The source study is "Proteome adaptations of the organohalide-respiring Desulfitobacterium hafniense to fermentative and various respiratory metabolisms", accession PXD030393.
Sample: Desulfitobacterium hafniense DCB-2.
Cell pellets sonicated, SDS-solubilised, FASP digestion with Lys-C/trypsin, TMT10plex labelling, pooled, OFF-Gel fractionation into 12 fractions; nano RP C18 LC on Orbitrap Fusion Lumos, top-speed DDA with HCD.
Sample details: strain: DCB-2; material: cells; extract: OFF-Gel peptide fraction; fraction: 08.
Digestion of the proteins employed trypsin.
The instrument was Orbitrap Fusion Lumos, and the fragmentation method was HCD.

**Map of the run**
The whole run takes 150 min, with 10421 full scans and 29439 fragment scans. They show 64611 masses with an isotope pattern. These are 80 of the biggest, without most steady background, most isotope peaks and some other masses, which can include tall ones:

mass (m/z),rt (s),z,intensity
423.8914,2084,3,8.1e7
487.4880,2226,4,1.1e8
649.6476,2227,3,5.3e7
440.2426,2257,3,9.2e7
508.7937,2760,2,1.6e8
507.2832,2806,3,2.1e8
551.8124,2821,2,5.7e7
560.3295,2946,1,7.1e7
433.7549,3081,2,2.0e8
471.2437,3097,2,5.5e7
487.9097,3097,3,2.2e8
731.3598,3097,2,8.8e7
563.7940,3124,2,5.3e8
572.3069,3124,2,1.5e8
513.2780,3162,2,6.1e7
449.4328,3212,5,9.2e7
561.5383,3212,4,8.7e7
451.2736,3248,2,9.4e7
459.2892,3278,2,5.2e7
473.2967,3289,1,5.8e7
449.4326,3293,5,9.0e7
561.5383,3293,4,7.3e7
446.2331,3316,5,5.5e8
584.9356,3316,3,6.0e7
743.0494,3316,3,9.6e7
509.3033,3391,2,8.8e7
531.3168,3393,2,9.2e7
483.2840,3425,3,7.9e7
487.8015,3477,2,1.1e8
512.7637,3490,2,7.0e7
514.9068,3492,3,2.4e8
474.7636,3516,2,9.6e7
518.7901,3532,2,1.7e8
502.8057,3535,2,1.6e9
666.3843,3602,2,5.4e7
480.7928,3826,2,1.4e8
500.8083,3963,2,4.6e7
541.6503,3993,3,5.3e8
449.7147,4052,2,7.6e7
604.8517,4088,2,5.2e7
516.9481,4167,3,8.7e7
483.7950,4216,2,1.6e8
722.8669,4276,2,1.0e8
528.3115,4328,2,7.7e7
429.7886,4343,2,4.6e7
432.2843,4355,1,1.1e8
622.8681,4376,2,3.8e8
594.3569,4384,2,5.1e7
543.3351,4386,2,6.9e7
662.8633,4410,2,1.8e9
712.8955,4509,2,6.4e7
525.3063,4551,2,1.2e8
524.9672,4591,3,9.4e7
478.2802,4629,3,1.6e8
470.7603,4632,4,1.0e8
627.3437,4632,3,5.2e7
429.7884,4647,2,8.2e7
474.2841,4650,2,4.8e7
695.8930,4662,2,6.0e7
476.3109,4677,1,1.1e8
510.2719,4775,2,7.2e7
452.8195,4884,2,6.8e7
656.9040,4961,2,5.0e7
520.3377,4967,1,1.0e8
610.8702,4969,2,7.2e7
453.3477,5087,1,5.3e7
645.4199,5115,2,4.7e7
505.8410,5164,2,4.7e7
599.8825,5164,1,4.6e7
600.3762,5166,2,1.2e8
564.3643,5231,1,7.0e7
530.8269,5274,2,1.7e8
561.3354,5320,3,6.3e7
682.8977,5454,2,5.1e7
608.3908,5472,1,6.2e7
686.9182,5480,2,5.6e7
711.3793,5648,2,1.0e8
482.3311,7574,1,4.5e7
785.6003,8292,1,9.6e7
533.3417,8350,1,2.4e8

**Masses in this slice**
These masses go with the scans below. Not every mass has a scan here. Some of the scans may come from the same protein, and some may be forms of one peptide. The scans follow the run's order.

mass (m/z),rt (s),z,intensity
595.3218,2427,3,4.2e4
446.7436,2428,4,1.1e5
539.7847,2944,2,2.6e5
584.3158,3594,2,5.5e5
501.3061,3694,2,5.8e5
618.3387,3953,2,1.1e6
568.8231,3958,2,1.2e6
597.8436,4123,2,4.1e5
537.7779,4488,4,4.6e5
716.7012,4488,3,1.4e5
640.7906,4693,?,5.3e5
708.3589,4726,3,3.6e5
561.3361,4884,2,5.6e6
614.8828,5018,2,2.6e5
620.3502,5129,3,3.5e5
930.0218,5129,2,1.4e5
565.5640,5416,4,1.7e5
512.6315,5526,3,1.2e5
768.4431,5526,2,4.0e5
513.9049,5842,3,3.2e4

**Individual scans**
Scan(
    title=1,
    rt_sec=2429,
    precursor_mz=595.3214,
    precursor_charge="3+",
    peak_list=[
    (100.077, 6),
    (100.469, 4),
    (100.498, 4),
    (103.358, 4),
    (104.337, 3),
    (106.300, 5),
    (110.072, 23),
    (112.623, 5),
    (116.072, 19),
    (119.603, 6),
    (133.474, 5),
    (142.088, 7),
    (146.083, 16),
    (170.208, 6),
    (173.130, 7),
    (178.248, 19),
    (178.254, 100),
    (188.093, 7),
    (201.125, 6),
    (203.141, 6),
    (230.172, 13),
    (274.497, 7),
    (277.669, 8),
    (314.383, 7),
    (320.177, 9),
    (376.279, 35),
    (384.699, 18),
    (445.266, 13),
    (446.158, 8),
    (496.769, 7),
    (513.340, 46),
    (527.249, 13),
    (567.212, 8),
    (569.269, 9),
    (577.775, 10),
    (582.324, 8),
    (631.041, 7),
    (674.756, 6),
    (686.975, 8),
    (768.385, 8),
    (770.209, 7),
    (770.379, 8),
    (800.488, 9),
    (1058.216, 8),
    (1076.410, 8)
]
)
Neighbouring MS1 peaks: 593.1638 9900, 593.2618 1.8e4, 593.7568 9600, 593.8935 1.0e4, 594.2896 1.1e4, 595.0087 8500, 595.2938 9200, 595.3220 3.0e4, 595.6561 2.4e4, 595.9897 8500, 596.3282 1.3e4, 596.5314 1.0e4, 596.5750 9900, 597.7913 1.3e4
Call: (+229.16)-SQHGESESTVHK(+229.16) (85%)
From: Filaggrin-2 (FLG2, Q5D862, Homo sapiens), a common contaminant
Peak assignments:
| m/z | ion |
|---|---|
| 110.072 | imm. H |
| 230.172 | intact tag |
| 320.177 | b(4)++ |
| 376.279 | y(1) |
| 384.699 | b(5)++ |
| 445.266 | b(2) |
| 513.340 | y(2) |
| 527.249 | b(8)-H2O++ |
| 577.775 | b(9)-H2O++ |
| 582.324 | b(3) |
| 768.385 | b(5) |
| 800.488 | y(5) |

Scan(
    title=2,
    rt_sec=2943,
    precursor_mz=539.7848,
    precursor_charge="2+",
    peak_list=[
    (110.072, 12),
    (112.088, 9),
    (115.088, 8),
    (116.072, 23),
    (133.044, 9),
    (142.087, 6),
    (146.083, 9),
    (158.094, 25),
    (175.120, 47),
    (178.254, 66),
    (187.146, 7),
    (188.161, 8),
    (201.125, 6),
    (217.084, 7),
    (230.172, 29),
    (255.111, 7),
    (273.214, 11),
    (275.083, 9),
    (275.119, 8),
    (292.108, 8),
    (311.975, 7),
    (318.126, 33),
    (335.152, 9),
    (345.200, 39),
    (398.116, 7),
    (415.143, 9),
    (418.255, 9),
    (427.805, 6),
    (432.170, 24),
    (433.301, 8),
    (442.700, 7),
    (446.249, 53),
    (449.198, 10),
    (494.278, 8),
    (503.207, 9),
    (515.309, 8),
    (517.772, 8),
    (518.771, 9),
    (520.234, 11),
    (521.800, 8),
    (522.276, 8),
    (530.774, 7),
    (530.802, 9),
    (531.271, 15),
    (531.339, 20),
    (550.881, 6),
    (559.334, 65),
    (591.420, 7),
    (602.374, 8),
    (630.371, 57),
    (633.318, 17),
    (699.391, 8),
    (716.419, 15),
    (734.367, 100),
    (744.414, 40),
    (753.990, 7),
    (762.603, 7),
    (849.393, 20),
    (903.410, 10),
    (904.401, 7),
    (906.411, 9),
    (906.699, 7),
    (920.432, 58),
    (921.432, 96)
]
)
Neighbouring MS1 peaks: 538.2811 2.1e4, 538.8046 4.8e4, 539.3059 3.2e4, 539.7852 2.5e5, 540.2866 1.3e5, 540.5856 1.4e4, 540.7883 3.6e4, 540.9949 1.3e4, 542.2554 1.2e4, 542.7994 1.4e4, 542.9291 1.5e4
Call: (+229.16)-DTLANC(+57.02)R (99%)
From: Ig-like, group 2 (Dhaf_4447, B8FVQ0)
Peak assignments:
| m/z | ion |
|---|---|
| 112.088 | imm. R-NH3 |
| 133.044 | imm. C(cam) |
| 158.094 | y(1)-NH3 |
| 175.120 | y(1) |
| 230.172 | intact tag |
| 275.083 | int NC(+57.02) |
| 318.126 | y(2)-NH3 |
| 335.152 | y(2) |
| 345.200 | b(1) |
| 418.255 | a(2) |
| 432.170 | y(3)-NH3 |
| 446.249 | b(2) |
| 449.198 | y(3) |
| 503.207 | y(4)-NH3 |
| 520.234 | y(4) |
| 530.774 | p-H2O++ |
| 531.271 | p-NH3++ |
| 531.339 | a(3) |
| 559.334 | b(3) |
| 602.374 | a(4) |
| 630.371 | b(4) |
| 633.318 | y(5) |
| 716.419 | a(5) |
| 734.367 | y(6) |
| 744.414 | b(5) |

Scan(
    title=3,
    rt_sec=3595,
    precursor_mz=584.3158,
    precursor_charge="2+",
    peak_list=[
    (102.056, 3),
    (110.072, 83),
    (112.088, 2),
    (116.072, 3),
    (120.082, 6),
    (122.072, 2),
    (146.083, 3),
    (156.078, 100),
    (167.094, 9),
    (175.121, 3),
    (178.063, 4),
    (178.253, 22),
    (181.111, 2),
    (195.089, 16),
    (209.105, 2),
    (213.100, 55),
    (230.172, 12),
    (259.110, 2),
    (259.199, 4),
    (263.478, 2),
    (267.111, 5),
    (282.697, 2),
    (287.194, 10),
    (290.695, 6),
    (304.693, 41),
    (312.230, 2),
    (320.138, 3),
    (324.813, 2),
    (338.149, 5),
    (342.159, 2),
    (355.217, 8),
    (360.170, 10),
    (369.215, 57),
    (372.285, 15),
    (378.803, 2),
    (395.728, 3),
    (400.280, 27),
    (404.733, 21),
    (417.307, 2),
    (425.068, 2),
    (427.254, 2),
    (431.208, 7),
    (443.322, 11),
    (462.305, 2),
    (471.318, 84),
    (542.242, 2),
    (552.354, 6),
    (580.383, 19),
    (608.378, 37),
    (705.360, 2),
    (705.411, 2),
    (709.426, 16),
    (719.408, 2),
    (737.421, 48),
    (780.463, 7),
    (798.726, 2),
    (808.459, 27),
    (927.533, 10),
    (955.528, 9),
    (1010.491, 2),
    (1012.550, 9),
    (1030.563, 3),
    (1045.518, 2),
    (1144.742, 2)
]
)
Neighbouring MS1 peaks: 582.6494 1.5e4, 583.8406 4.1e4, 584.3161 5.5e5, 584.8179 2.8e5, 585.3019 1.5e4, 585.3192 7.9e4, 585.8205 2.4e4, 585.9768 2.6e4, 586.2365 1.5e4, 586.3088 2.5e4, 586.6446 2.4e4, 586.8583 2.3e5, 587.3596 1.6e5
Call: (+229.16)-GLAHEAFGH (99%)
From: Peptidase U62 modulator of DNA gyrase (Dhaf_4088, B8FT81)
Peak assignments:
| m/z | ion |
|---|---|
| 102.056 | imm. E |
| 110.072 | imm. H |
| 120.082 | imm. F |
| 156.078 | y(1) |
| 181.111 | int AH-CO |
| 195.089 | y(2)-H2O |
| 209.105 | int AH |
| 213.100 | y(2) |
| 230.172 | intact tag |
| 259.199 | a(1) |
| 267.111 | int HE |
| 287.194 | b(1) |
| 304.693 | b(4)++ |
| 320.138 | int AHE-H2O |
| 338.149 | int AHE |
| 342.159 | y(3)-H2O |
| 360.170 | y(3) |
| 369.215 | b(5)++ |
| 372.285 | a(2) |
| 395.728 | b(6)-H2O++ |
| 400.280 | b(2) |
| 404.733 | b(6)++ |
| 431.208 | y(4) |
| 443.322 | a(3) |
| 471.318 | b(3) |
| 542.242 | y(5)-H2O |
| 580.383 | a(4) |
| 608.378 | b(4) |
| 709.426 | a(5) |
| 719.408 | b(5)-H2O |
| 737.421 | b(5) |
| 780.463 | a(6) |
| 808.459 | b(6) |
| 927.533 | a(7) |
| 955.528 | b(7) |
| 1012.550 | b(8) |

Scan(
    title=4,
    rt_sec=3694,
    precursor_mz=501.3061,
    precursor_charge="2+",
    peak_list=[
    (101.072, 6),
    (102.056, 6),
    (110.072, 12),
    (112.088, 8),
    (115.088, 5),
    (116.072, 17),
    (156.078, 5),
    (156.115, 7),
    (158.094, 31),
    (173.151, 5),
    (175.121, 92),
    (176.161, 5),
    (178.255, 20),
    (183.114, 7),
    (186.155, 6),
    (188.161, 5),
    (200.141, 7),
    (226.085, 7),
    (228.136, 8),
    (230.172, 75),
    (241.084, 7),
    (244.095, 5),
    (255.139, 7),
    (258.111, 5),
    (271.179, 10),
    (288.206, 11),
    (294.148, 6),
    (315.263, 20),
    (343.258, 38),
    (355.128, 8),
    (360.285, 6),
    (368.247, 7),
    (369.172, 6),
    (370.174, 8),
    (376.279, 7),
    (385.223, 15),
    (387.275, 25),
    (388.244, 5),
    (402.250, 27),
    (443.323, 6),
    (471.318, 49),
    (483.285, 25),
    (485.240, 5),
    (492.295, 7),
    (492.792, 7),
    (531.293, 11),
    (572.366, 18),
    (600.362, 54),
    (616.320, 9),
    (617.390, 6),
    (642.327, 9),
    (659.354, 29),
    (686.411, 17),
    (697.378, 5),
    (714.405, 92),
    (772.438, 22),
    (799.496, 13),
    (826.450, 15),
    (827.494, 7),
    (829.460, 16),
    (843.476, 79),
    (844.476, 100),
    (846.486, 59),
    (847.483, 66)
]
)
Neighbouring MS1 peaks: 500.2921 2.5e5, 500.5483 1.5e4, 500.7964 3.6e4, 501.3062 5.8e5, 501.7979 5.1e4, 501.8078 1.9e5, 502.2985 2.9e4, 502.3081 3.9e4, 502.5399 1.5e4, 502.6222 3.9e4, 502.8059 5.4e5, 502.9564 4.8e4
Call: (+229.16)-LGAENLR (40%) or (+229.16)-LGAELNR (25%)
Peak assignments, assuming the first:
| m/z | ion |
|---|---|
| 102.056 | imm. E |
| 112.088 | imm. R-NH3 |
| 158.094 | y(1)-NH3 |
| 175.121 | y(1) |
| 200.141 | int NL-CO |
| 226.085 | int EN-H2O |
| 228.136 | int NL |
| 230.172 | intact tag |
| 244.095 | int EN |
| 258.111 | int GAE |
| 271.179 | y(2)-NH3 |
| 288.206 | y(2) |
| 315.263 | a(1) |
| 343.258 | b(1) |
| 385.223 | y(3)-NH3 |
| 402.250 | y(3) |
| 443.323 | a(3) |
| 471.318 | b(3) |
| 492.295 | p-H2O++ |
| 492.792 | p-NH3++ |
| 531.293 | y(4) |
| 572.366 | a(4) |
| 600.362 | b(4) |
| 642.327 | y(6)-NH3 |
| 659.354 | y(6) |
| 686.411 | a(5) |
| 697.378 | b(5)-NH3 |
| 714.405 | b(5) |
| 799.496 | a(6) |
| 827.494 | b(6) |

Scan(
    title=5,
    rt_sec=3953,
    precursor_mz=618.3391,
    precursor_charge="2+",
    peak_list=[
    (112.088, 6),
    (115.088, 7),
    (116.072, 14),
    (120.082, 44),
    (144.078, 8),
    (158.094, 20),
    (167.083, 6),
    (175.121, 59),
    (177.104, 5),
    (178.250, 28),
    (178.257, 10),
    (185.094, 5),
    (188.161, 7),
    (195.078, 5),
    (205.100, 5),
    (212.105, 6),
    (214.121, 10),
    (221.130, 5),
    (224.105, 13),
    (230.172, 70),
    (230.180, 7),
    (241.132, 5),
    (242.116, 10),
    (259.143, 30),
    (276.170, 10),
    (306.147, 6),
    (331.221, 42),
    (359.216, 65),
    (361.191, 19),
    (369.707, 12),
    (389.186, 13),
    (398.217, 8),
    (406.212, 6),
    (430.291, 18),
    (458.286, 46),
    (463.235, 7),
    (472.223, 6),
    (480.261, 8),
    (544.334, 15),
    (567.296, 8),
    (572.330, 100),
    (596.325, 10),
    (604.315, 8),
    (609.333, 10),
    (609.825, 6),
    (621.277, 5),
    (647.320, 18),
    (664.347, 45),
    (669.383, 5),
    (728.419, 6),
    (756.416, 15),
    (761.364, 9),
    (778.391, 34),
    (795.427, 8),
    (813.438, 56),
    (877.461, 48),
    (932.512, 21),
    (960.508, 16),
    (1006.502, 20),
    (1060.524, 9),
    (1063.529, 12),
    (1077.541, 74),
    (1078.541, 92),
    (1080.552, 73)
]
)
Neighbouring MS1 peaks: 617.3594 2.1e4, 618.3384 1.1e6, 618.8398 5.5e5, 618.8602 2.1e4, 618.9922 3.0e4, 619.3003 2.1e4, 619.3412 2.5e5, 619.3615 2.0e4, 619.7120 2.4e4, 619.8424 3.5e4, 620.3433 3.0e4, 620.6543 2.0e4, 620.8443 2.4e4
Call: (+229.16)-EVNPSGFTR (99%)
From: CRISPR-associated endonuclease Cas1 (cas1, B8FSL1)
Peak assignments:
| m/z | ion |
|---|---|
| 112.088 | imm. R-NH3 |
| 120.082 | imm. F |
| 158.094 | y(1)-NH3 |
| 167.083 | int PS-H2O |
| 175.121 | y(1) |
| 177.104 | int GF-CO |
| 185.094 | int PS |
| 205.100 | int GF |
| 212.105 | int NP |
| 214.121 | int VN |
| 224.105 | int PSG-H2O |
| 230.172 | intact tag |
| 242.116 | int PSG |
| 259.143 | y(2)-NH3 |
| 276.170 | y(2) |
| 306.147 | int GFT |
| 331.221 | a(1) |
| 359.216 | b(1) |
| 389.186 | int PSGF |
| 406.212 | y(3)-NH3 |
| 430.291 | a(2) |
| 458.286 | b(2) |
| 463.235 | y(4)-NH3 |
| 480.261 | y(4) |
| 544.334 | a(3) |
| 567.296 | y(5) |
| 572.330 | b(3) |
| 609.333 | p-H2O++ |
| 609.825 | p-NH3++ |
| 647.320 | y(6)-NH3 |
| 664.347 | y(6) |
| 669.383 | b(4) |
| 728.419 | a(5) |
| 756.416 | b(5) |
| 761.364 | y(7)-NH3 |
| 778.391 | y(7) |
| 795.427 | b(6)-H2O |
| 813.438 | b(6) |
| 877.461 | y(8) |
| 932.512 | a(7) |
| 960.508 | b(7) |

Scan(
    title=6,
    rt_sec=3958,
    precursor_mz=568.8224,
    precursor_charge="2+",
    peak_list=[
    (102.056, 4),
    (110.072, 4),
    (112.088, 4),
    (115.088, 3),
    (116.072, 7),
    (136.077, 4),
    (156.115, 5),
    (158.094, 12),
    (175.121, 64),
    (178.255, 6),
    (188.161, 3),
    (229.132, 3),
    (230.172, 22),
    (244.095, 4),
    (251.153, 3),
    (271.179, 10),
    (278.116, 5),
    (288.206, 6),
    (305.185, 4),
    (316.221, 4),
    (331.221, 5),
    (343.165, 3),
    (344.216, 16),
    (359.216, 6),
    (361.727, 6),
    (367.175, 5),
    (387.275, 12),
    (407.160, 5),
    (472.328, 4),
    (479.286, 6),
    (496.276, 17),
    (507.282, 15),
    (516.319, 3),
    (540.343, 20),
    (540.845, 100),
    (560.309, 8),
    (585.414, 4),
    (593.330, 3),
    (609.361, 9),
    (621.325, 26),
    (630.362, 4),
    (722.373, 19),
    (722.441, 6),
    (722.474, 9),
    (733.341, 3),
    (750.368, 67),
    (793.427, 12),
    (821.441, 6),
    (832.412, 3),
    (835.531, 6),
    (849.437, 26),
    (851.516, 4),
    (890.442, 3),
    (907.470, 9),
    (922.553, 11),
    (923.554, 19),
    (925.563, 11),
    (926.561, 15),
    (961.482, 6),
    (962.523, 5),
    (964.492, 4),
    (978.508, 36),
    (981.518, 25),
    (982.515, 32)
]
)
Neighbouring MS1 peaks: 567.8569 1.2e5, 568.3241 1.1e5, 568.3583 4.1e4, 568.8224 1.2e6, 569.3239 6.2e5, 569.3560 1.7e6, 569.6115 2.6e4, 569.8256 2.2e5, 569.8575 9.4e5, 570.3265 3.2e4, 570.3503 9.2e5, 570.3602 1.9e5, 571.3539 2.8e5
Call: (+229.16)-NYNEVLR (99%)
From: Antitoxin (Dhaf_3301, B8G2G9)
Peak assignments:
| m/z | ion |
|---|---|
| 102.056 | imm. E |
| 112.088 | imm. R-NH3 |
| 136.077 | imm. Y |
| 158.094 | y(1)-NH3 |
| 175.121 | y(1) |
| 230.172 | intact tag |
| 271.179 | y(2)-NH3 |
| 288.206 | y(2) |
| 316.221 | a(1) |
| 343.165 | int NEV |
| 344.216 | b(1) |
| 387.275 | y(3) |
| 407.160 | int YNE |
| 479.286 | a(2) |
| 507.282 | b(2) |
| 516.319 | y(4) |
| 560.309 | p-NH3++ |
| 593.330 | a(3) |
| 621.325 | b(3) |
| 630.362 | y(5) |
| 722.373 | a(4) |
| 733.341 | b(4)-NH3 |
| 750.368 | b(4) |
| 793.427 | y(6) |
| 821.441 | a(5) |
| 832.412 | b(5)-NH3 |
| 849.437 | b(5) |
| 962.523 | b(6) |

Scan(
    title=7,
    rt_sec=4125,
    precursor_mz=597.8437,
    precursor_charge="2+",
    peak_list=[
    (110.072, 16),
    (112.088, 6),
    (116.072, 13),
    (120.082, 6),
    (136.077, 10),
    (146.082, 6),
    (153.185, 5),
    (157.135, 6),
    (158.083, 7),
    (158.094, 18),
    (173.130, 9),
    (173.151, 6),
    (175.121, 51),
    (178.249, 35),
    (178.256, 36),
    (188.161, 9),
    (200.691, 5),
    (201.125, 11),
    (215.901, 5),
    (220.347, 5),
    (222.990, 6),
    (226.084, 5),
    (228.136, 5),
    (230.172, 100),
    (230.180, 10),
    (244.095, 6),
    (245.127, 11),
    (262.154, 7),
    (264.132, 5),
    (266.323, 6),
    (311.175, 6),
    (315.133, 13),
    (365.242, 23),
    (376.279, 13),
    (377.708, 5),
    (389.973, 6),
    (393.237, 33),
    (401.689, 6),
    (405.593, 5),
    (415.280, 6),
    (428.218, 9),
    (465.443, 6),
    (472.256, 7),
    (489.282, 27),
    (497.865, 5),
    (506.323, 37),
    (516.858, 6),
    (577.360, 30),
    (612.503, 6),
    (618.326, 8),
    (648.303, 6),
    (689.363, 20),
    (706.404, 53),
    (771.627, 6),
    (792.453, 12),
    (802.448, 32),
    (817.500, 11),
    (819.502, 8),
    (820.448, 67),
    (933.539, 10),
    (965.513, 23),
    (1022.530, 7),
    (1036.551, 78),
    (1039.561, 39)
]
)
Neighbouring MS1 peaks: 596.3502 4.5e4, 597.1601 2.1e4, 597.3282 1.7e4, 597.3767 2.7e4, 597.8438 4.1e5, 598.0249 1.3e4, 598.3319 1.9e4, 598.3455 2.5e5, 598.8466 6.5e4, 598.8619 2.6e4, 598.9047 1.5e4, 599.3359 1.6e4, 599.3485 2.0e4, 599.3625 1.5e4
Call: (+229.16)-YIAENISR (99%)
From: Probable butyrate:acetyl-CoA coenzyme A-transferase (Dhaf_4529, B8FWN2)
Peak assignments:
| m/z | ion |
|---|---|
| 112.088 | imm. R-NH3 |
| 136.077 | imm. Y |
| 158.094 | y(1)-NH3 |
| 173.130 | int IS-CO |
| 175.121 | y(1) |
| 201.125 | int IS |
| 226.084 | int EN-H2O |
| 228.136 | int NI |
| 230.172 | intact tag |
| 244.095 | int EN |
| 245.127 | y(2)-NH3 |
| 262.154 | y(2) |
| 315.133 | int AEN |
| 365.242 | a(1) |
| 393.237 | b(1) |
| 428.218 | int IAEN |
| 472.256 | y(4)-NH3 |
| 489.282 | y(4) |
| 506.323 | b(2) |
| 577.360 | b(3) |
| 618.326 | y(5) |
| 689.363 | y(6) |
| 706.404 | b(4) |
| 792.453 | a(5) |
| 802.448 | y(7) |
| 820.448 | b(5) |
| 933.539 | b(6) |

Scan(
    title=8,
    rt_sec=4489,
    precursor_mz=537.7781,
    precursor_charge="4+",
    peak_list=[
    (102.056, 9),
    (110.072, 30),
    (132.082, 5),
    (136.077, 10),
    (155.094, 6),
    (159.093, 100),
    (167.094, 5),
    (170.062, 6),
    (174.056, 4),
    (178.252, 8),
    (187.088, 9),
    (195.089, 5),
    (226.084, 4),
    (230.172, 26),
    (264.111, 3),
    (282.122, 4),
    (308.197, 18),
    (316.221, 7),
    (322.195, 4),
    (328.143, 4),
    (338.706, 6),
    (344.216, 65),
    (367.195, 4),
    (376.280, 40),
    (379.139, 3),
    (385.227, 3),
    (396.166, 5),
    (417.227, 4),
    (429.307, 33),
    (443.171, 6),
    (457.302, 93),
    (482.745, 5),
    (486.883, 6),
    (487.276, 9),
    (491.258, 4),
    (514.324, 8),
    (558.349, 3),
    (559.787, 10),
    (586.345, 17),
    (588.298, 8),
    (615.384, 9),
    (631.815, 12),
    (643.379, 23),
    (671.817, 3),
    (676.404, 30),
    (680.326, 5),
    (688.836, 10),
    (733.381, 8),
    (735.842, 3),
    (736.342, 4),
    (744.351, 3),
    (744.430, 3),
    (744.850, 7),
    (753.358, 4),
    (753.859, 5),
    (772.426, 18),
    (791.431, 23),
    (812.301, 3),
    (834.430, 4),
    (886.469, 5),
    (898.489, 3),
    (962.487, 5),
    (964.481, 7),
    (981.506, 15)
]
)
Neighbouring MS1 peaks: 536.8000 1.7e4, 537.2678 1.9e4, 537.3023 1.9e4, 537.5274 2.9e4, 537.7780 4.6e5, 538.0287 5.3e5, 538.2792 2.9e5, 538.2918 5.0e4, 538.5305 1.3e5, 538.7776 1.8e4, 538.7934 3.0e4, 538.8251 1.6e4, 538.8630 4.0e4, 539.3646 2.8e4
Call: (+229.16)-NLWENSGHW(+3.99)DHYK(+229.16) (90%)
From: Threonine--tRNA ligase (thrS, B8FZH0)
Peak assignments:
| m/z | ion |
|---|---|
| 102.056 | imm. E |
| 110.072 | imm. H |
| 136.077 | imm. Y |
| 159.093 | imm. W |
| 167.094 | int GH-CO |
| 195.089 | int GH |
| 230.172 | intact tag |
| 264.111 | int SGH-H2O |
| 282.122 | int SGH |
| 316.221 | a(1) |
| 328.143 | int HW(+3.99) |
| 338.706 | y(3)++ |
| 344.216 | b(1) |
| 376.280 | y(1) |
| 396.166 | int NSGH |
| 429.307 | a(2) |
| 443.171 | int HW(+3.99)D |
| 457.302 | b(2) |
| 482.745 | y(5)-NH3++ |
| 491.258 | y(5)++ |
| 559.787 | y(6)++ |
| 588.298 | y(7)++ |
| 615.384 | a(3) |
| 631.815 | y(8)++ |
| 643.379 | b(3) |
| 676.404 | y(3) |
| 680.326 | y(9)-NH3++ |
| 688.836 | y(9)++ |
| 744.351 | y(10)-H2O++ |
| 744.430 | a(4) |
| 744.850 | y(10)-NH3++ |
| 753.358 | y(10)++ |
| 753.859 | y(10)++ M+1 |
| 772.426 | b(4) |
| 791.431 | y(4) |
| 886.469 | b(5) |
| 964.481 | y(5)-NH3 |
| 981.506 | y(5) |

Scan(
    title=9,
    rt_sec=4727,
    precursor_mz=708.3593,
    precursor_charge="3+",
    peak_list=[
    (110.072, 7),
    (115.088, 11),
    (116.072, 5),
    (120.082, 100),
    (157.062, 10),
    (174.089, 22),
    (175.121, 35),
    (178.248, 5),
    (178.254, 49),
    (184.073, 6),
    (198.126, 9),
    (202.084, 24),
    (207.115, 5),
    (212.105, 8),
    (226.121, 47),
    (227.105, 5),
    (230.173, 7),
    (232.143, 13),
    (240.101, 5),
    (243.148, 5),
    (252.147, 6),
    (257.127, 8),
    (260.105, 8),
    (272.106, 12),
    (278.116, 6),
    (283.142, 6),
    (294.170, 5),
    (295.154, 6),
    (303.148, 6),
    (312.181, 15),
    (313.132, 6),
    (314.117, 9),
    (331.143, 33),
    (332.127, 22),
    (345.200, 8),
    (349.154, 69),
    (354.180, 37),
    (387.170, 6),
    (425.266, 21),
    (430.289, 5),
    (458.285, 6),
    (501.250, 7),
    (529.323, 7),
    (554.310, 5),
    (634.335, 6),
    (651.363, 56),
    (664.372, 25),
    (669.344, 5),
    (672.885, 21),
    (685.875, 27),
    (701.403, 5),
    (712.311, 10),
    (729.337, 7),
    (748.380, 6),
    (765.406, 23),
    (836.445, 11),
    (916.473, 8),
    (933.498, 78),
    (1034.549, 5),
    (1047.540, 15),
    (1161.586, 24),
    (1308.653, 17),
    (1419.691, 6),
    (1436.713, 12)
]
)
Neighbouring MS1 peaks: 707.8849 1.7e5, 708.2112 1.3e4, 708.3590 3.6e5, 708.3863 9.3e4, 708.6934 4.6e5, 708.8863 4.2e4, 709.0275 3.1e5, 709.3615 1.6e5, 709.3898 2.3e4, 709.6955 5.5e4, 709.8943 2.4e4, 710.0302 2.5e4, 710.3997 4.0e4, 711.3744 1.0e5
Call: NSFIPQQFNNPANPEIHR (99%)
From: cysteine synthase (Dhaf_1149, B8G0Z3)
Peak assignments:
| m/z | ion |
|---|---|
| 110.072 | imm. H |
| 120.082 | imm. F |
| 174.089 | a(2) |
| 175.121 | y(1) |
| 184.073 | b(2)-H2O |
| 198.126 | int PQ-CO |
| 202.084 | b(2) |
| 212.105 | int NP |
| 226.121 | int PQ |
| 227.105 | int PE |
| 257.127 | int QQ |
| 283.142 | int NPA |
| 294.170 | y(2)-H2O |
| 295.154 | y(2)-NH3 |
| 312.181 | y(2) |
| 331.143 | b(3)-H2O |
| 332.127 | b(3)-NH3 |
| 349.154 | b(3) |
| 354.180 | int PQQ |
| 425.266 | y(3) |
| 501.250 | int PQQF |
| 554.310 | y(4) |
| 634.335 | y(5)-NH3 |
| 651.363 | y(5) |
| 669.344 | b(6)-H2O |
| 729.337 | int PQQFNN |
| 748.380 | y(6)-NH3 |
| 765.406 | y(6) |
| 836.445 | y(7) |
| 916.473 | y(8)-NH3 |
| 933.498 | y(8) |
| 1047.540 | y(9) |
| 1161.586 | y(10) |
| 1308.653 | y(11) |
| 1419.691 | y(12)-NH3 |
| 1436.713 | y(12) |

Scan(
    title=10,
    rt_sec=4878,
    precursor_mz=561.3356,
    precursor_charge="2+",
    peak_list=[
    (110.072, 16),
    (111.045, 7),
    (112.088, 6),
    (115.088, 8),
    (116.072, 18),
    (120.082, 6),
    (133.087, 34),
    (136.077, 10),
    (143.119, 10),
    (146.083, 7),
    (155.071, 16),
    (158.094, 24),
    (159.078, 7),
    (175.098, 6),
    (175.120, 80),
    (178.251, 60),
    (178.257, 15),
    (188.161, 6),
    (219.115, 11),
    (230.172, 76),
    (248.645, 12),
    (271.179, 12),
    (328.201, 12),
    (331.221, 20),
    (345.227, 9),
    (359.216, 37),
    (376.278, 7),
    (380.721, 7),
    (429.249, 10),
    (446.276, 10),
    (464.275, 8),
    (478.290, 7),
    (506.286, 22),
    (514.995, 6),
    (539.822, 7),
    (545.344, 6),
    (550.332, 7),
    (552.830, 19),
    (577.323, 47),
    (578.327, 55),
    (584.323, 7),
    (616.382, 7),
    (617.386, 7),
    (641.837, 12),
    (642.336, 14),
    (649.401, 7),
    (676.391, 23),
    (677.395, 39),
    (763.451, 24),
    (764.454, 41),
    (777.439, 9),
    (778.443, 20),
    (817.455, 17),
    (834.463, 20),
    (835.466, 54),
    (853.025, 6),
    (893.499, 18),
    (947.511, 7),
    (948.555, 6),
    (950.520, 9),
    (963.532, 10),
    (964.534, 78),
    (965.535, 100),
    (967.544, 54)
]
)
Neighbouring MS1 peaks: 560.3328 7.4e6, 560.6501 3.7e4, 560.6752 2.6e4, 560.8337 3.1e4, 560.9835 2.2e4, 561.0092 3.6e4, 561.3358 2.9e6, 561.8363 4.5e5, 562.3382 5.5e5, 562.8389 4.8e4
Call: (+229.16)-EFAVTGLR (99%)
From: CDP-diacylglycerol--glycerol-3-phosphate 3-phosphatidyltransferase (Dhaf_3123, B8G085)
Peak assignments:
| m/z | ion |
|---|---|
| 112.088 | imm. R-NH3 |
| 120.082 | imm. F |
| 158.094 | y(1)-NH3 |
| 175.120 | y(1) |
| 230.172 | intact tag |
| 271.179 | y(2)-NH3 |
| 328.201 | y(3)-NH3 |
| 331.221 | a(1) |
| 345.227 | y(3) |
| 359.216 | b(1) |
| 429.249 | y(4)-NH3 |
| 446.276 | y(4) |
| 478.290 | a(2) |
| 506.286 | b(2) |
| 545.344 | y(5) |
| 577.323 | b(3) |
| 616.382 | y(6) |
| 676.391 | b(4) |
| 763.451 | y(7) |
| 777.439 | b(5) |
| 834.463 | b(6) |

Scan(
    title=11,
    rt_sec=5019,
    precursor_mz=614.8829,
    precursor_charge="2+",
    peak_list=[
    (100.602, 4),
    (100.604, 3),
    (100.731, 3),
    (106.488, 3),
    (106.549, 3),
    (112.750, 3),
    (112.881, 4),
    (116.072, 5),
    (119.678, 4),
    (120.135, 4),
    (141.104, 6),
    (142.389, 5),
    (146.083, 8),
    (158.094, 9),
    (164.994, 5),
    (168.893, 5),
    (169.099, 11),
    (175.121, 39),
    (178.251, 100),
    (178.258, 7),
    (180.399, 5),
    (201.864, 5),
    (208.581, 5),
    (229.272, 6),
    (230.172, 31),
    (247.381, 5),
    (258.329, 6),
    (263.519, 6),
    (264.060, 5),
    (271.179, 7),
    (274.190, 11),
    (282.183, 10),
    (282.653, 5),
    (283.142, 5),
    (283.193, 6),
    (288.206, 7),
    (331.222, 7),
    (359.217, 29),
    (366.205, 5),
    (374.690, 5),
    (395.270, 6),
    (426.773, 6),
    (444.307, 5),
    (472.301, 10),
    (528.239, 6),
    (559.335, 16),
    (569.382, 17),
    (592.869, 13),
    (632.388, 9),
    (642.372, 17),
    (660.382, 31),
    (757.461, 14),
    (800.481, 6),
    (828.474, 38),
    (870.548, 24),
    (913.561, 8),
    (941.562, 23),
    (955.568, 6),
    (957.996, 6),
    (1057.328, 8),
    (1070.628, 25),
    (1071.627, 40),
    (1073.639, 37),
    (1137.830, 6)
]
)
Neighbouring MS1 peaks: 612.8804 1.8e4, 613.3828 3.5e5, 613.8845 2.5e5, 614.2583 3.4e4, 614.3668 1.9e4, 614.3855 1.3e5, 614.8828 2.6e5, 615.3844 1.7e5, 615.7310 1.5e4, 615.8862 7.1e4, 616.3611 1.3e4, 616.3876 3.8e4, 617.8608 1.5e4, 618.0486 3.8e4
Call: (+229.16)-ELSTPALIR (99%)
From: Radical SAM domain protein (Dhaf_1782, B8FQD8)
Peak assignments:
| m/z | ion |
|---|---|
| 158.094 | y(1)-NH3 |
| 175.121 | y(1) |
| 230.172 | intact tag |
| 271.179 | y(2)-NH3 |
| 282.183 | int PAL |
| 288.206 | y(2) |
| 331.222 | a(1) |
| 359.217 | b(1) |
| 395.270 | int PALI |
| 426.773 | y(8)-H2O++ |
| 444.307 | a(2) |
| 472.301 | b(2) |
| 559.335 | b(3) |
| 569.382 | y(5) |
| 632.388 | a(4) |
| 642.372 | b(4)-H2O |
| 660.382 | b(4) |
| 757.461 | y(7) |
| 800.481 | a(6) |
| 828.474 | b(6) |
| 870.548 | y(8) |
| 913.561 | a(7) |
| 941.562 | b(7) |

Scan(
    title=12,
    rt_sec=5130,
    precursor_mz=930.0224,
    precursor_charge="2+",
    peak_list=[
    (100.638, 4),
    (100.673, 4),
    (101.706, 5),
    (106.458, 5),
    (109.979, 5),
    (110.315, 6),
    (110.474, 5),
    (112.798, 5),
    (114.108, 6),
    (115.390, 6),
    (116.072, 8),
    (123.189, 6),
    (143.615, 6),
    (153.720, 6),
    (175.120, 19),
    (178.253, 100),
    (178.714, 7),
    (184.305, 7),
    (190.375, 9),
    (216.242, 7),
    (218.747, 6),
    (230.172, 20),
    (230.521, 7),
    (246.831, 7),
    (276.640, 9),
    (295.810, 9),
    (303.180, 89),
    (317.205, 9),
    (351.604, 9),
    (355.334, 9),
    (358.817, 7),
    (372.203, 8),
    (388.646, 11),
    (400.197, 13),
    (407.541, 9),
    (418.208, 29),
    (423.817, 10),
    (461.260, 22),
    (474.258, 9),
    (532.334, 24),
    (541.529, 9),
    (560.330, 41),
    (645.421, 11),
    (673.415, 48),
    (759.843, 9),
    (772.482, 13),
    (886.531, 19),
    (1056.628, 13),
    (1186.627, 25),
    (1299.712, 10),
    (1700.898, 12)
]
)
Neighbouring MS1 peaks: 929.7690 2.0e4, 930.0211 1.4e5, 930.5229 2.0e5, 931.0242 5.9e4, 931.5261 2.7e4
Call: (+229.16)-SSGVIVNVASAGGLN(+0.98)GAR (99%)
From: Short-chain dehydrogenase/reductase SDR (Dhaf_2647, B8FW61)
Peak assignments:
| m/z | ion |
|---|---|
| 175.120 | y(1) |
| 230.172 | intact tag |
| 303.180 | y(3) |
| 317.205 | b(1) |
| 400.197 | y(4)-H2O |
| 418.208 | y(4) |
| 461.260 | b(3) |
| 532.334 | a(4) |
| 560.330 | b(4) |
| 645.421 | a(5) |
| 673.415 | b(5) |
| 772.482 | b(6) |
| 886.531 | b(7) |
| 1056.628 | b(9) |
| 1186.627 | y(13) |
| 1299.712 | y(14) |

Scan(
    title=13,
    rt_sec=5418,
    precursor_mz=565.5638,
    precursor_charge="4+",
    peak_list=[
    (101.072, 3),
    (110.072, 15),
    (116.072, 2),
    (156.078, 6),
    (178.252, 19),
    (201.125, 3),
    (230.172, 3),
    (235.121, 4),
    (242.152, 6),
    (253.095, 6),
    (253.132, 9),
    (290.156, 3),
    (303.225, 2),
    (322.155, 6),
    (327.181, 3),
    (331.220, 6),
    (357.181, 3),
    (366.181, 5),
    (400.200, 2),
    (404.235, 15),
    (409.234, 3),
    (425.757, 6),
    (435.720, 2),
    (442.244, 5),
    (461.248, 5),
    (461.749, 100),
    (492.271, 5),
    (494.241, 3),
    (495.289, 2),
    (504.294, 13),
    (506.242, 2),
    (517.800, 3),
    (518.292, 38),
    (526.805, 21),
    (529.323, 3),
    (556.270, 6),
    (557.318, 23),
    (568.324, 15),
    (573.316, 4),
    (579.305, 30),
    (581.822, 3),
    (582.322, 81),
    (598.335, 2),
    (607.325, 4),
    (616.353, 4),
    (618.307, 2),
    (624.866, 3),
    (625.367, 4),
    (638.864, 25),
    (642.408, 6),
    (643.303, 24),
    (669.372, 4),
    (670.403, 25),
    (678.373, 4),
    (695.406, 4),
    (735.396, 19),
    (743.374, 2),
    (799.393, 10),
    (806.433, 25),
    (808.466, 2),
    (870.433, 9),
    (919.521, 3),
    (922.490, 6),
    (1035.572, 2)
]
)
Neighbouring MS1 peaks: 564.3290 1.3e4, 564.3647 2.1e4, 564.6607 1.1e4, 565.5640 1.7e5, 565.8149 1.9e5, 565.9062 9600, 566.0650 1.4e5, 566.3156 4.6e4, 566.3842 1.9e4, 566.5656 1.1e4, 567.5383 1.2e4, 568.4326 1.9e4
Call: (+229.16)-TPELHDIQLLAGVSM(+15.99)RPH (99%)
From: Probable butyrate:acetyl-CoA coenzyme A-transferase (Dhaf_4529, B8FWN2)
Peak assignments:
| m/z | ion |
|---|---|
| 101.072 | imm. Q |
| 110.072 | imm. H |
| 156.078 | y(1) |
| 230.172 | intact tag |
| 235.121 | y(2)-H2O |
| 242.152 | int IQ |
| 253.095 | int HD |
| 253.132 | y(2) |
| 290.156 | y(5)-CH4SO++ |
| 303.225 | a(1) |
| 322.155 | y(5)++ |
| 331.220 | b(1) |
| 357.181 | int DIQ |
| 366.181 | int LHD |
| 400.200 | y(7)++ |
| 404.235 | b(5)++ |
| 409.234 | y(3) |
| 435.720 | y(8)++ |
| 461.749 | b(6)++ |
| 492.271 | y(4)-CH4SO |
| 494.241 | int HDIQ |
| 518.292 | b(7)++ |
| 529.323 | a(3) |
| 556.270 | y(4) |
| 557.318 | b(3) |
| 573.316 | b(8)-H2O++ |
| 579.305 | y(5)-CH4SO |
| 582.322 | b(8)++ |
| 638.864 | b(9)++ |
| 642.408 | a(4) |
| 643.303 | y(5) |
| 669.372 | y(12)++ |
| 670.403 | b(4) |
| 678.373 | y(6)-CH4SO |
| 695.406 | b(10)++ |
| 735.396 | y(7)-CH4SO |
| 799.393 | y(7) |
| 806.433 | y(8)-CH4SO |
| 870.433 | y(8) |
| 919.521 | y(9)-CH4SO |
| 922.490 | b(6) |
| 1035.572 | b(7) |

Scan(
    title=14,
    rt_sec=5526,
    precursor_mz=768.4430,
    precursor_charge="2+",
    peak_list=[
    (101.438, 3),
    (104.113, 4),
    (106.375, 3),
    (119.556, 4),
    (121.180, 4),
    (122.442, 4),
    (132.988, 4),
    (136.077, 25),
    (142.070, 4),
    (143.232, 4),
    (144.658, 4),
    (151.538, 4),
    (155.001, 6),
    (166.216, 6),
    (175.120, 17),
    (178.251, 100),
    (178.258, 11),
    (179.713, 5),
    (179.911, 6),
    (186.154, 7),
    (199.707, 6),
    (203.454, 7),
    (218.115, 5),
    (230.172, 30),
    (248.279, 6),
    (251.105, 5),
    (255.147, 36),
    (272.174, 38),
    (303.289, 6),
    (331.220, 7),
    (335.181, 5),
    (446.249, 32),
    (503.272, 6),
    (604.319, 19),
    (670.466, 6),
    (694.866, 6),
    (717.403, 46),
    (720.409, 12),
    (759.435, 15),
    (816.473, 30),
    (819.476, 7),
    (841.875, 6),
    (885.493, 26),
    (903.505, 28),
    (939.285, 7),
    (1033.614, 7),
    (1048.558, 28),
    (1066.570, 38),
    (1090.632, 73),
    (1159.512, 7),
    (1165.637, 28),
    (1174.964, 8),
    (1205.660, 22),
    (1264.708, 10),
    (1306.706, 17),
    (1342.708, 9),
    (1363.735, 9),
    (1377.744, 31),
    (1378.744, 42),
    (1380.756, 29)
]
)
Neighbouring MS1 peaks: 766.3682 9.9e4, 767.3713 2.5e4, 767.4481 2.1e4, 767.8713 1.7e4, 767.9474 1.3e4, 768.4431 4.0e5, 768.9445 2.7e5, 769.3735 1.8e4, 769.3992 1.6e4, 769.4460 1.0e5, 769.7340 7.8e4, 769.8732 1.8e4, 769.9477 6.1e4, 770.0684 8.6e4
Call: (+229.16)-TDGTLVSYVVPR (99%)
From: Peptidase U62 modulator of DNA gyrase (Dhaf_4088, B8FT81)
Peak assignments:
| m/z | ion |
|---|---|
| 136.077 | imm. Y |
| 175.120 | y(1) |
| 230.172 | intact tag |
| 251.105 | int SY |
| 255.147 | y(2)-NH3 |
| 272.174 | y(2) |
| 331.220 | b(1) |
| 446.249 | b(2) |
| 503.272 | b(3) |
| 604.319 | b(4) |
| 717.403 | b(5) |
| 720.409 | y(6) |
| 759.435 | p-H2O++ |
| 816.473 | b(6) |
| 819.476 | y(7) |
| 885.493 | b(7)-H2O |
| 903.505 | b(7) |
| 1033.614 | y(9) |
| 1048.558 | b(8)-H2O |
| 1066.570 | b(8) |
| 1090.632 | y(10) |
| 1165.637 | b(9) |
| 1205.660 | y(11) |
| 1264.708 | b(10) |

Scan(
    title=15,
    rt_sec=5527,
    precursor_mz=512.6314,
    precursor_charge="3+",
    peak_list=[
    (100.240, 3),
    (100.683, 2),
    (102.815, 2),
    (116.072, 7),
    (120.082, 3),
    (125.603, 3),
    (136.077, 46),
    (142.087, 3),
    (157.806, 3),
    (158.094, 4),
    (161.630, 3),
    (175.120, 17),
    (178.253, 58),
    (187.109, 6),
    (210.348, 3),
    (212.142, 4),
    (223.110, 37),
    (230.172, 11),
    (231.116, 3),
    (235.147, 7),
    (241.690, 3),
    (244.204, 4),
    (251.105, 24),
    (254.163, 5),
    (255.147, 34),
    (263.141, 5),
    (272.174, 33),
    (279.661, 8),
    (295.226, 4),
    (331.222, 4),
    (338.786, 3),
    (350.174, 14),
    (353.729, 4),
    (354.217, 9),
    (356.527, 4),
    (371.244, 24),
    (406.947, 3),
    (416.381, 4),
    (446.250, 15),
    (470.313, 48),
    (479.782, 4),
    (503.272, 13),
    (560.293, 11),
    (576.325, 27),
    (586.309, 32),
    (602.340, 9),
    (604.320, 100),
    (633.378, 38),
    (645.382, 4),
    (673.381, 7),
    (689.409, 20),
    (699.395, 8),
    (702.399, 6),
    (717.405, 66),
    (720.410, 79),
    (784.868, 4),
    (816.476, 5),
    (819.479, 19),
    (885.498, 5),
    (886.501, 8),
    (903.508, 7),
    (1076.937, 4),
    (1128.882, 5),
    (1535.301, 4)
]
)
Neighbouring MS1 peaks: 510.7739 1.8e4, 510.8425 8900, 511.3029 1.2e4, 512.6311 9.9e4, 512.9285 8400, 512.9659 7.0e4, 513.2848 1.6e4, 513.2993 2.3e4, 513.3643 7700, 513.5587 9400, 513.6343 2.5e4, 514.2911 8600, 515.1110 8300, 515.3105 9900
Same neutral mass as scan 14, at another charge and at about the same time. Recurring here: that scan's b(4), b(5), b(6), b(7), y(1), y(2), y(6) and y(7).
Call: (+229.16)-TDGTLVSYVVPR (99%)
From: Peptidase U62 modulator of DNA gyrase (Dhaf_4088, B8FT81)
Peak assignments:
| m/z | ion |
|---|---|
| 136.077 | imm. Y |
| 158.094 | y(1)-NH3 |
| 175.120 | y(1) |
| 187.109 | int VS |
| 223.110 | int SY-CO |
| 230.172 | intact tag |
| 235.147 | int YV-CO |
| 251.105 | int SY |
| 254.163 | y(2)-H2O |
| 255.147 | y(2)-NH3 |
| 263.141 | int YV |
| 272.174 | y(2) |
| 331.222 | b(1) |
| 350.174 | int VSY |
| 354.217 | y(3)-NH3 |
| 371.244 | y(3) |
| 446.250 | b(2) |
| 470.313 | y(4) |
| 503.272 | b(3) |
| 576.325 | a(4) |
| 586.309 | b(4)-H2O |
| 604.320 | b(4) |
| 633.378 | y(5) |
| 689.409 | a(5) |
| 699.395 | b(5)-H2O |
| 702.399 | y(6)-H2O |
| 717.405 | b(5) |
| 720.410 | y(6) |
| 816.476 | b(6) |
| 819.479 | y(7) |
| 885.498 | b(7)-H2O |
| 903.508 | b(7) |

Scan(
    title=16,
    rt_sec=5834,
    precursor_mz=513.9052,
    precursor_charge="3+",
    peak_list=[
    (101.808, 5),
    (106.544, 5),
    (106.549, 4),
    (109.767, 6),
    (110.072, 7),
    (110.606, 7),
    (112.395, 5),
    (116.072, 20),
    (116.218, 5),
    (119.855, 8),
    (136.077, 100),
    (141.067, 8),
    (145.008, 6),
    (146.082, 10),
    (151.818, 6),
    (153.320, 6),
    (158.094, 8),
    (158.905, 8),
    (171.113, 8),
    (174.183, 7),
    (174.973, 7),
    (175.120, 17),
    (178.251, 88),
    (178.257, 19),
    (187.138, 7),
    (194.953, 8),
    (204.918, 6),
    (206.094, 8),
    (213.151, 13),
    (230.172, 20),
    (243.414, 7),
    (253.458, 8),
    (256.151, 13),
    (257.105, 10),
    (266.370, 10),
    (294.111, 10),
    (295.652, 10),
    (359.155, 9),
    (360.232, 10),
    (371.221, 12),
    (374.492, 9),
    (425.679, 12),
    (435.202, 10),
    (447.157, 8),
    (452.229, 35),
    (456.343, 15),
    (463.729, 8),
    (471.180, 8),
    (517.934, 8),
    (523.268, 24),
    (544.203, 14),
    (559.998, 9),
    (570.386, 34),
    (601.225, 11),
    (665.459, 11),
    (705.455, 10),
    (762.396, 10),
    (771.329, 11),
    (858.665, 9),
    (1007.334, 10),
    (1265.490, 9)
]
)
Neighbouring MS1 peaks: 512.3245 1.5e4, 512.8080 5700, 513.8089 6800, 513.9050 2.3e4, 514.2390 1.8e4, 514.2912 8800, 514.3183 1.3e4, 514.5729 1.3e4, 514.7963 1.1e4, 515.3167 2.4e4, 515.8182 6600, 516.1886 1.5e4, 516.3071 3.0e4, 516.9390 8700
Call: unassigned

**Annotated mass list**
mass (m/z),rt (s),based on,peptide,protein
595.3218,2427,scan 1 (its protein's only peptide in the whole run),(+229.16)-SQHGESESTVHK(+229.16),"FLG2 of Homo sapiens, a contaminant (rests on one peptide)"
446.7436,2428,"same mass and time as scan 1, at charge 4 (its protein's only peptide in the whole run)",(+229.16)-SQHGESESTVHK(+229.16),"FLG2 of Homo sapiens, a contaminant (rests on one peptide)"
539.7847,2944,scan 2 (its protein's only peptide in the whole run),(+229.16)-DTLANC(+57.02)R,"Ig-like, group 2 (B8FVQ0) (rests on one peptide)"
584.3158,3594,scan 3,(+229.16)-GLAHEAFGH,Peptidase U62 modulator of DNA gyrase (B8FT81)
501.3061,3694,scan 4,(+229.16)-LGAENLR (only a guess),-
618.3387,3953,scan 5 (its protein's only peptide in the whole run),(+229.16)-EVNPSGFTR,cas1 (rests on one peptide)
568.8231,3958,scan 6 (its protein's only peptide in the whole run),(+229.16)-NYNEVLR,Antitoxin (B8G2G9) (rests on one peptide)
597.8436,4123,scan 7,(+229.16)-YIAENISR,Probable butyrate:acetyl-CoA coenzyme A-transferase (B8FWN2)
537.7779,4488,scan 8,(+229.16)-NLWENSGHW(+3.99)DHYK(+229.16),thrS
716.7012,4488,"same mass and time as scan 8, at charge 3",(+229.16)-NLWENSGHW(+3.99)DHYK(+229.16),thrS
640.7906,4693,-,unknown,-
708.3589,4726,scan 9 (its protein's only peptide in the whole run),NSFIPQQFNNPANPEIHR,cysteine synthase (B8G0Z3) (rests on one peptide)
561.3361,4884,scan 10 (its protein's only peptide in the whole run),(+229.16)-EFAVTGLR,CDP-diacylglycerol--glycerol-3-phosphate 3-phosphatidyltransferase (B8G085) (rests on one peptide)
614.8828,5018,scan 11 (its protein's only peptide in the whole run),(+229.16)-ELSTPALIR,Radical SAM domain protein (B8FQD8) (rests on one peptide)
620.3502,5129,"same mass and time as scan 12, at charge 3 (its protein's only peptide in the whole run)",(+229.16)-SSGVIVNVASAGGLN(+0.98)GAR,Short-chain dehydrogenase/reductase SDR (B8FW61) (rests on one peptide)
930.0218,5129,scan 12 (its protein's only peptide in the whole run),(+229.16)-SSGVIVNVASAGGLN(+0.98)GAR,Short-chain dehydrogenase/reductase SDR (B8FW61) (rests on one peptide)
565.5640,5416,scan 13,(+229.16)-TPELHDIQLLAGVSM(+15.99)RPH,Probable butyrate:acetyl-CoA coenzyme A-transferase (B8FWN2)
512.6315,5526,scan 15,(+229.16)-TDGTLVSYVVPR,Peptidase U62 modulator of DNA gyrase (B8FT81)
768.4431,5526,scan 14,(+229.16)-TDGTLVSYVVPR,Peptidase U62 modulator of DNA gyrase (B8FT81)
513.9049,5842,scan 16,unknown,-

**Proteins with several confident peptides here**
- Scans 3, 14 and 15: 2 peptides of Peptidase U62 modulator of DNA gyrase (Dhaf_4088, B8FT81). These scans cover residues 167-178 and 253-261 of its 498 residues.
- Scans 7 and 13: 2 peptides of Probable butyrate:acetyl-CoA coenzyme A-transferase (Dhaf_4529, B8FWN2). These scans cover residues 48-65 and 110-117 of its 446 residues.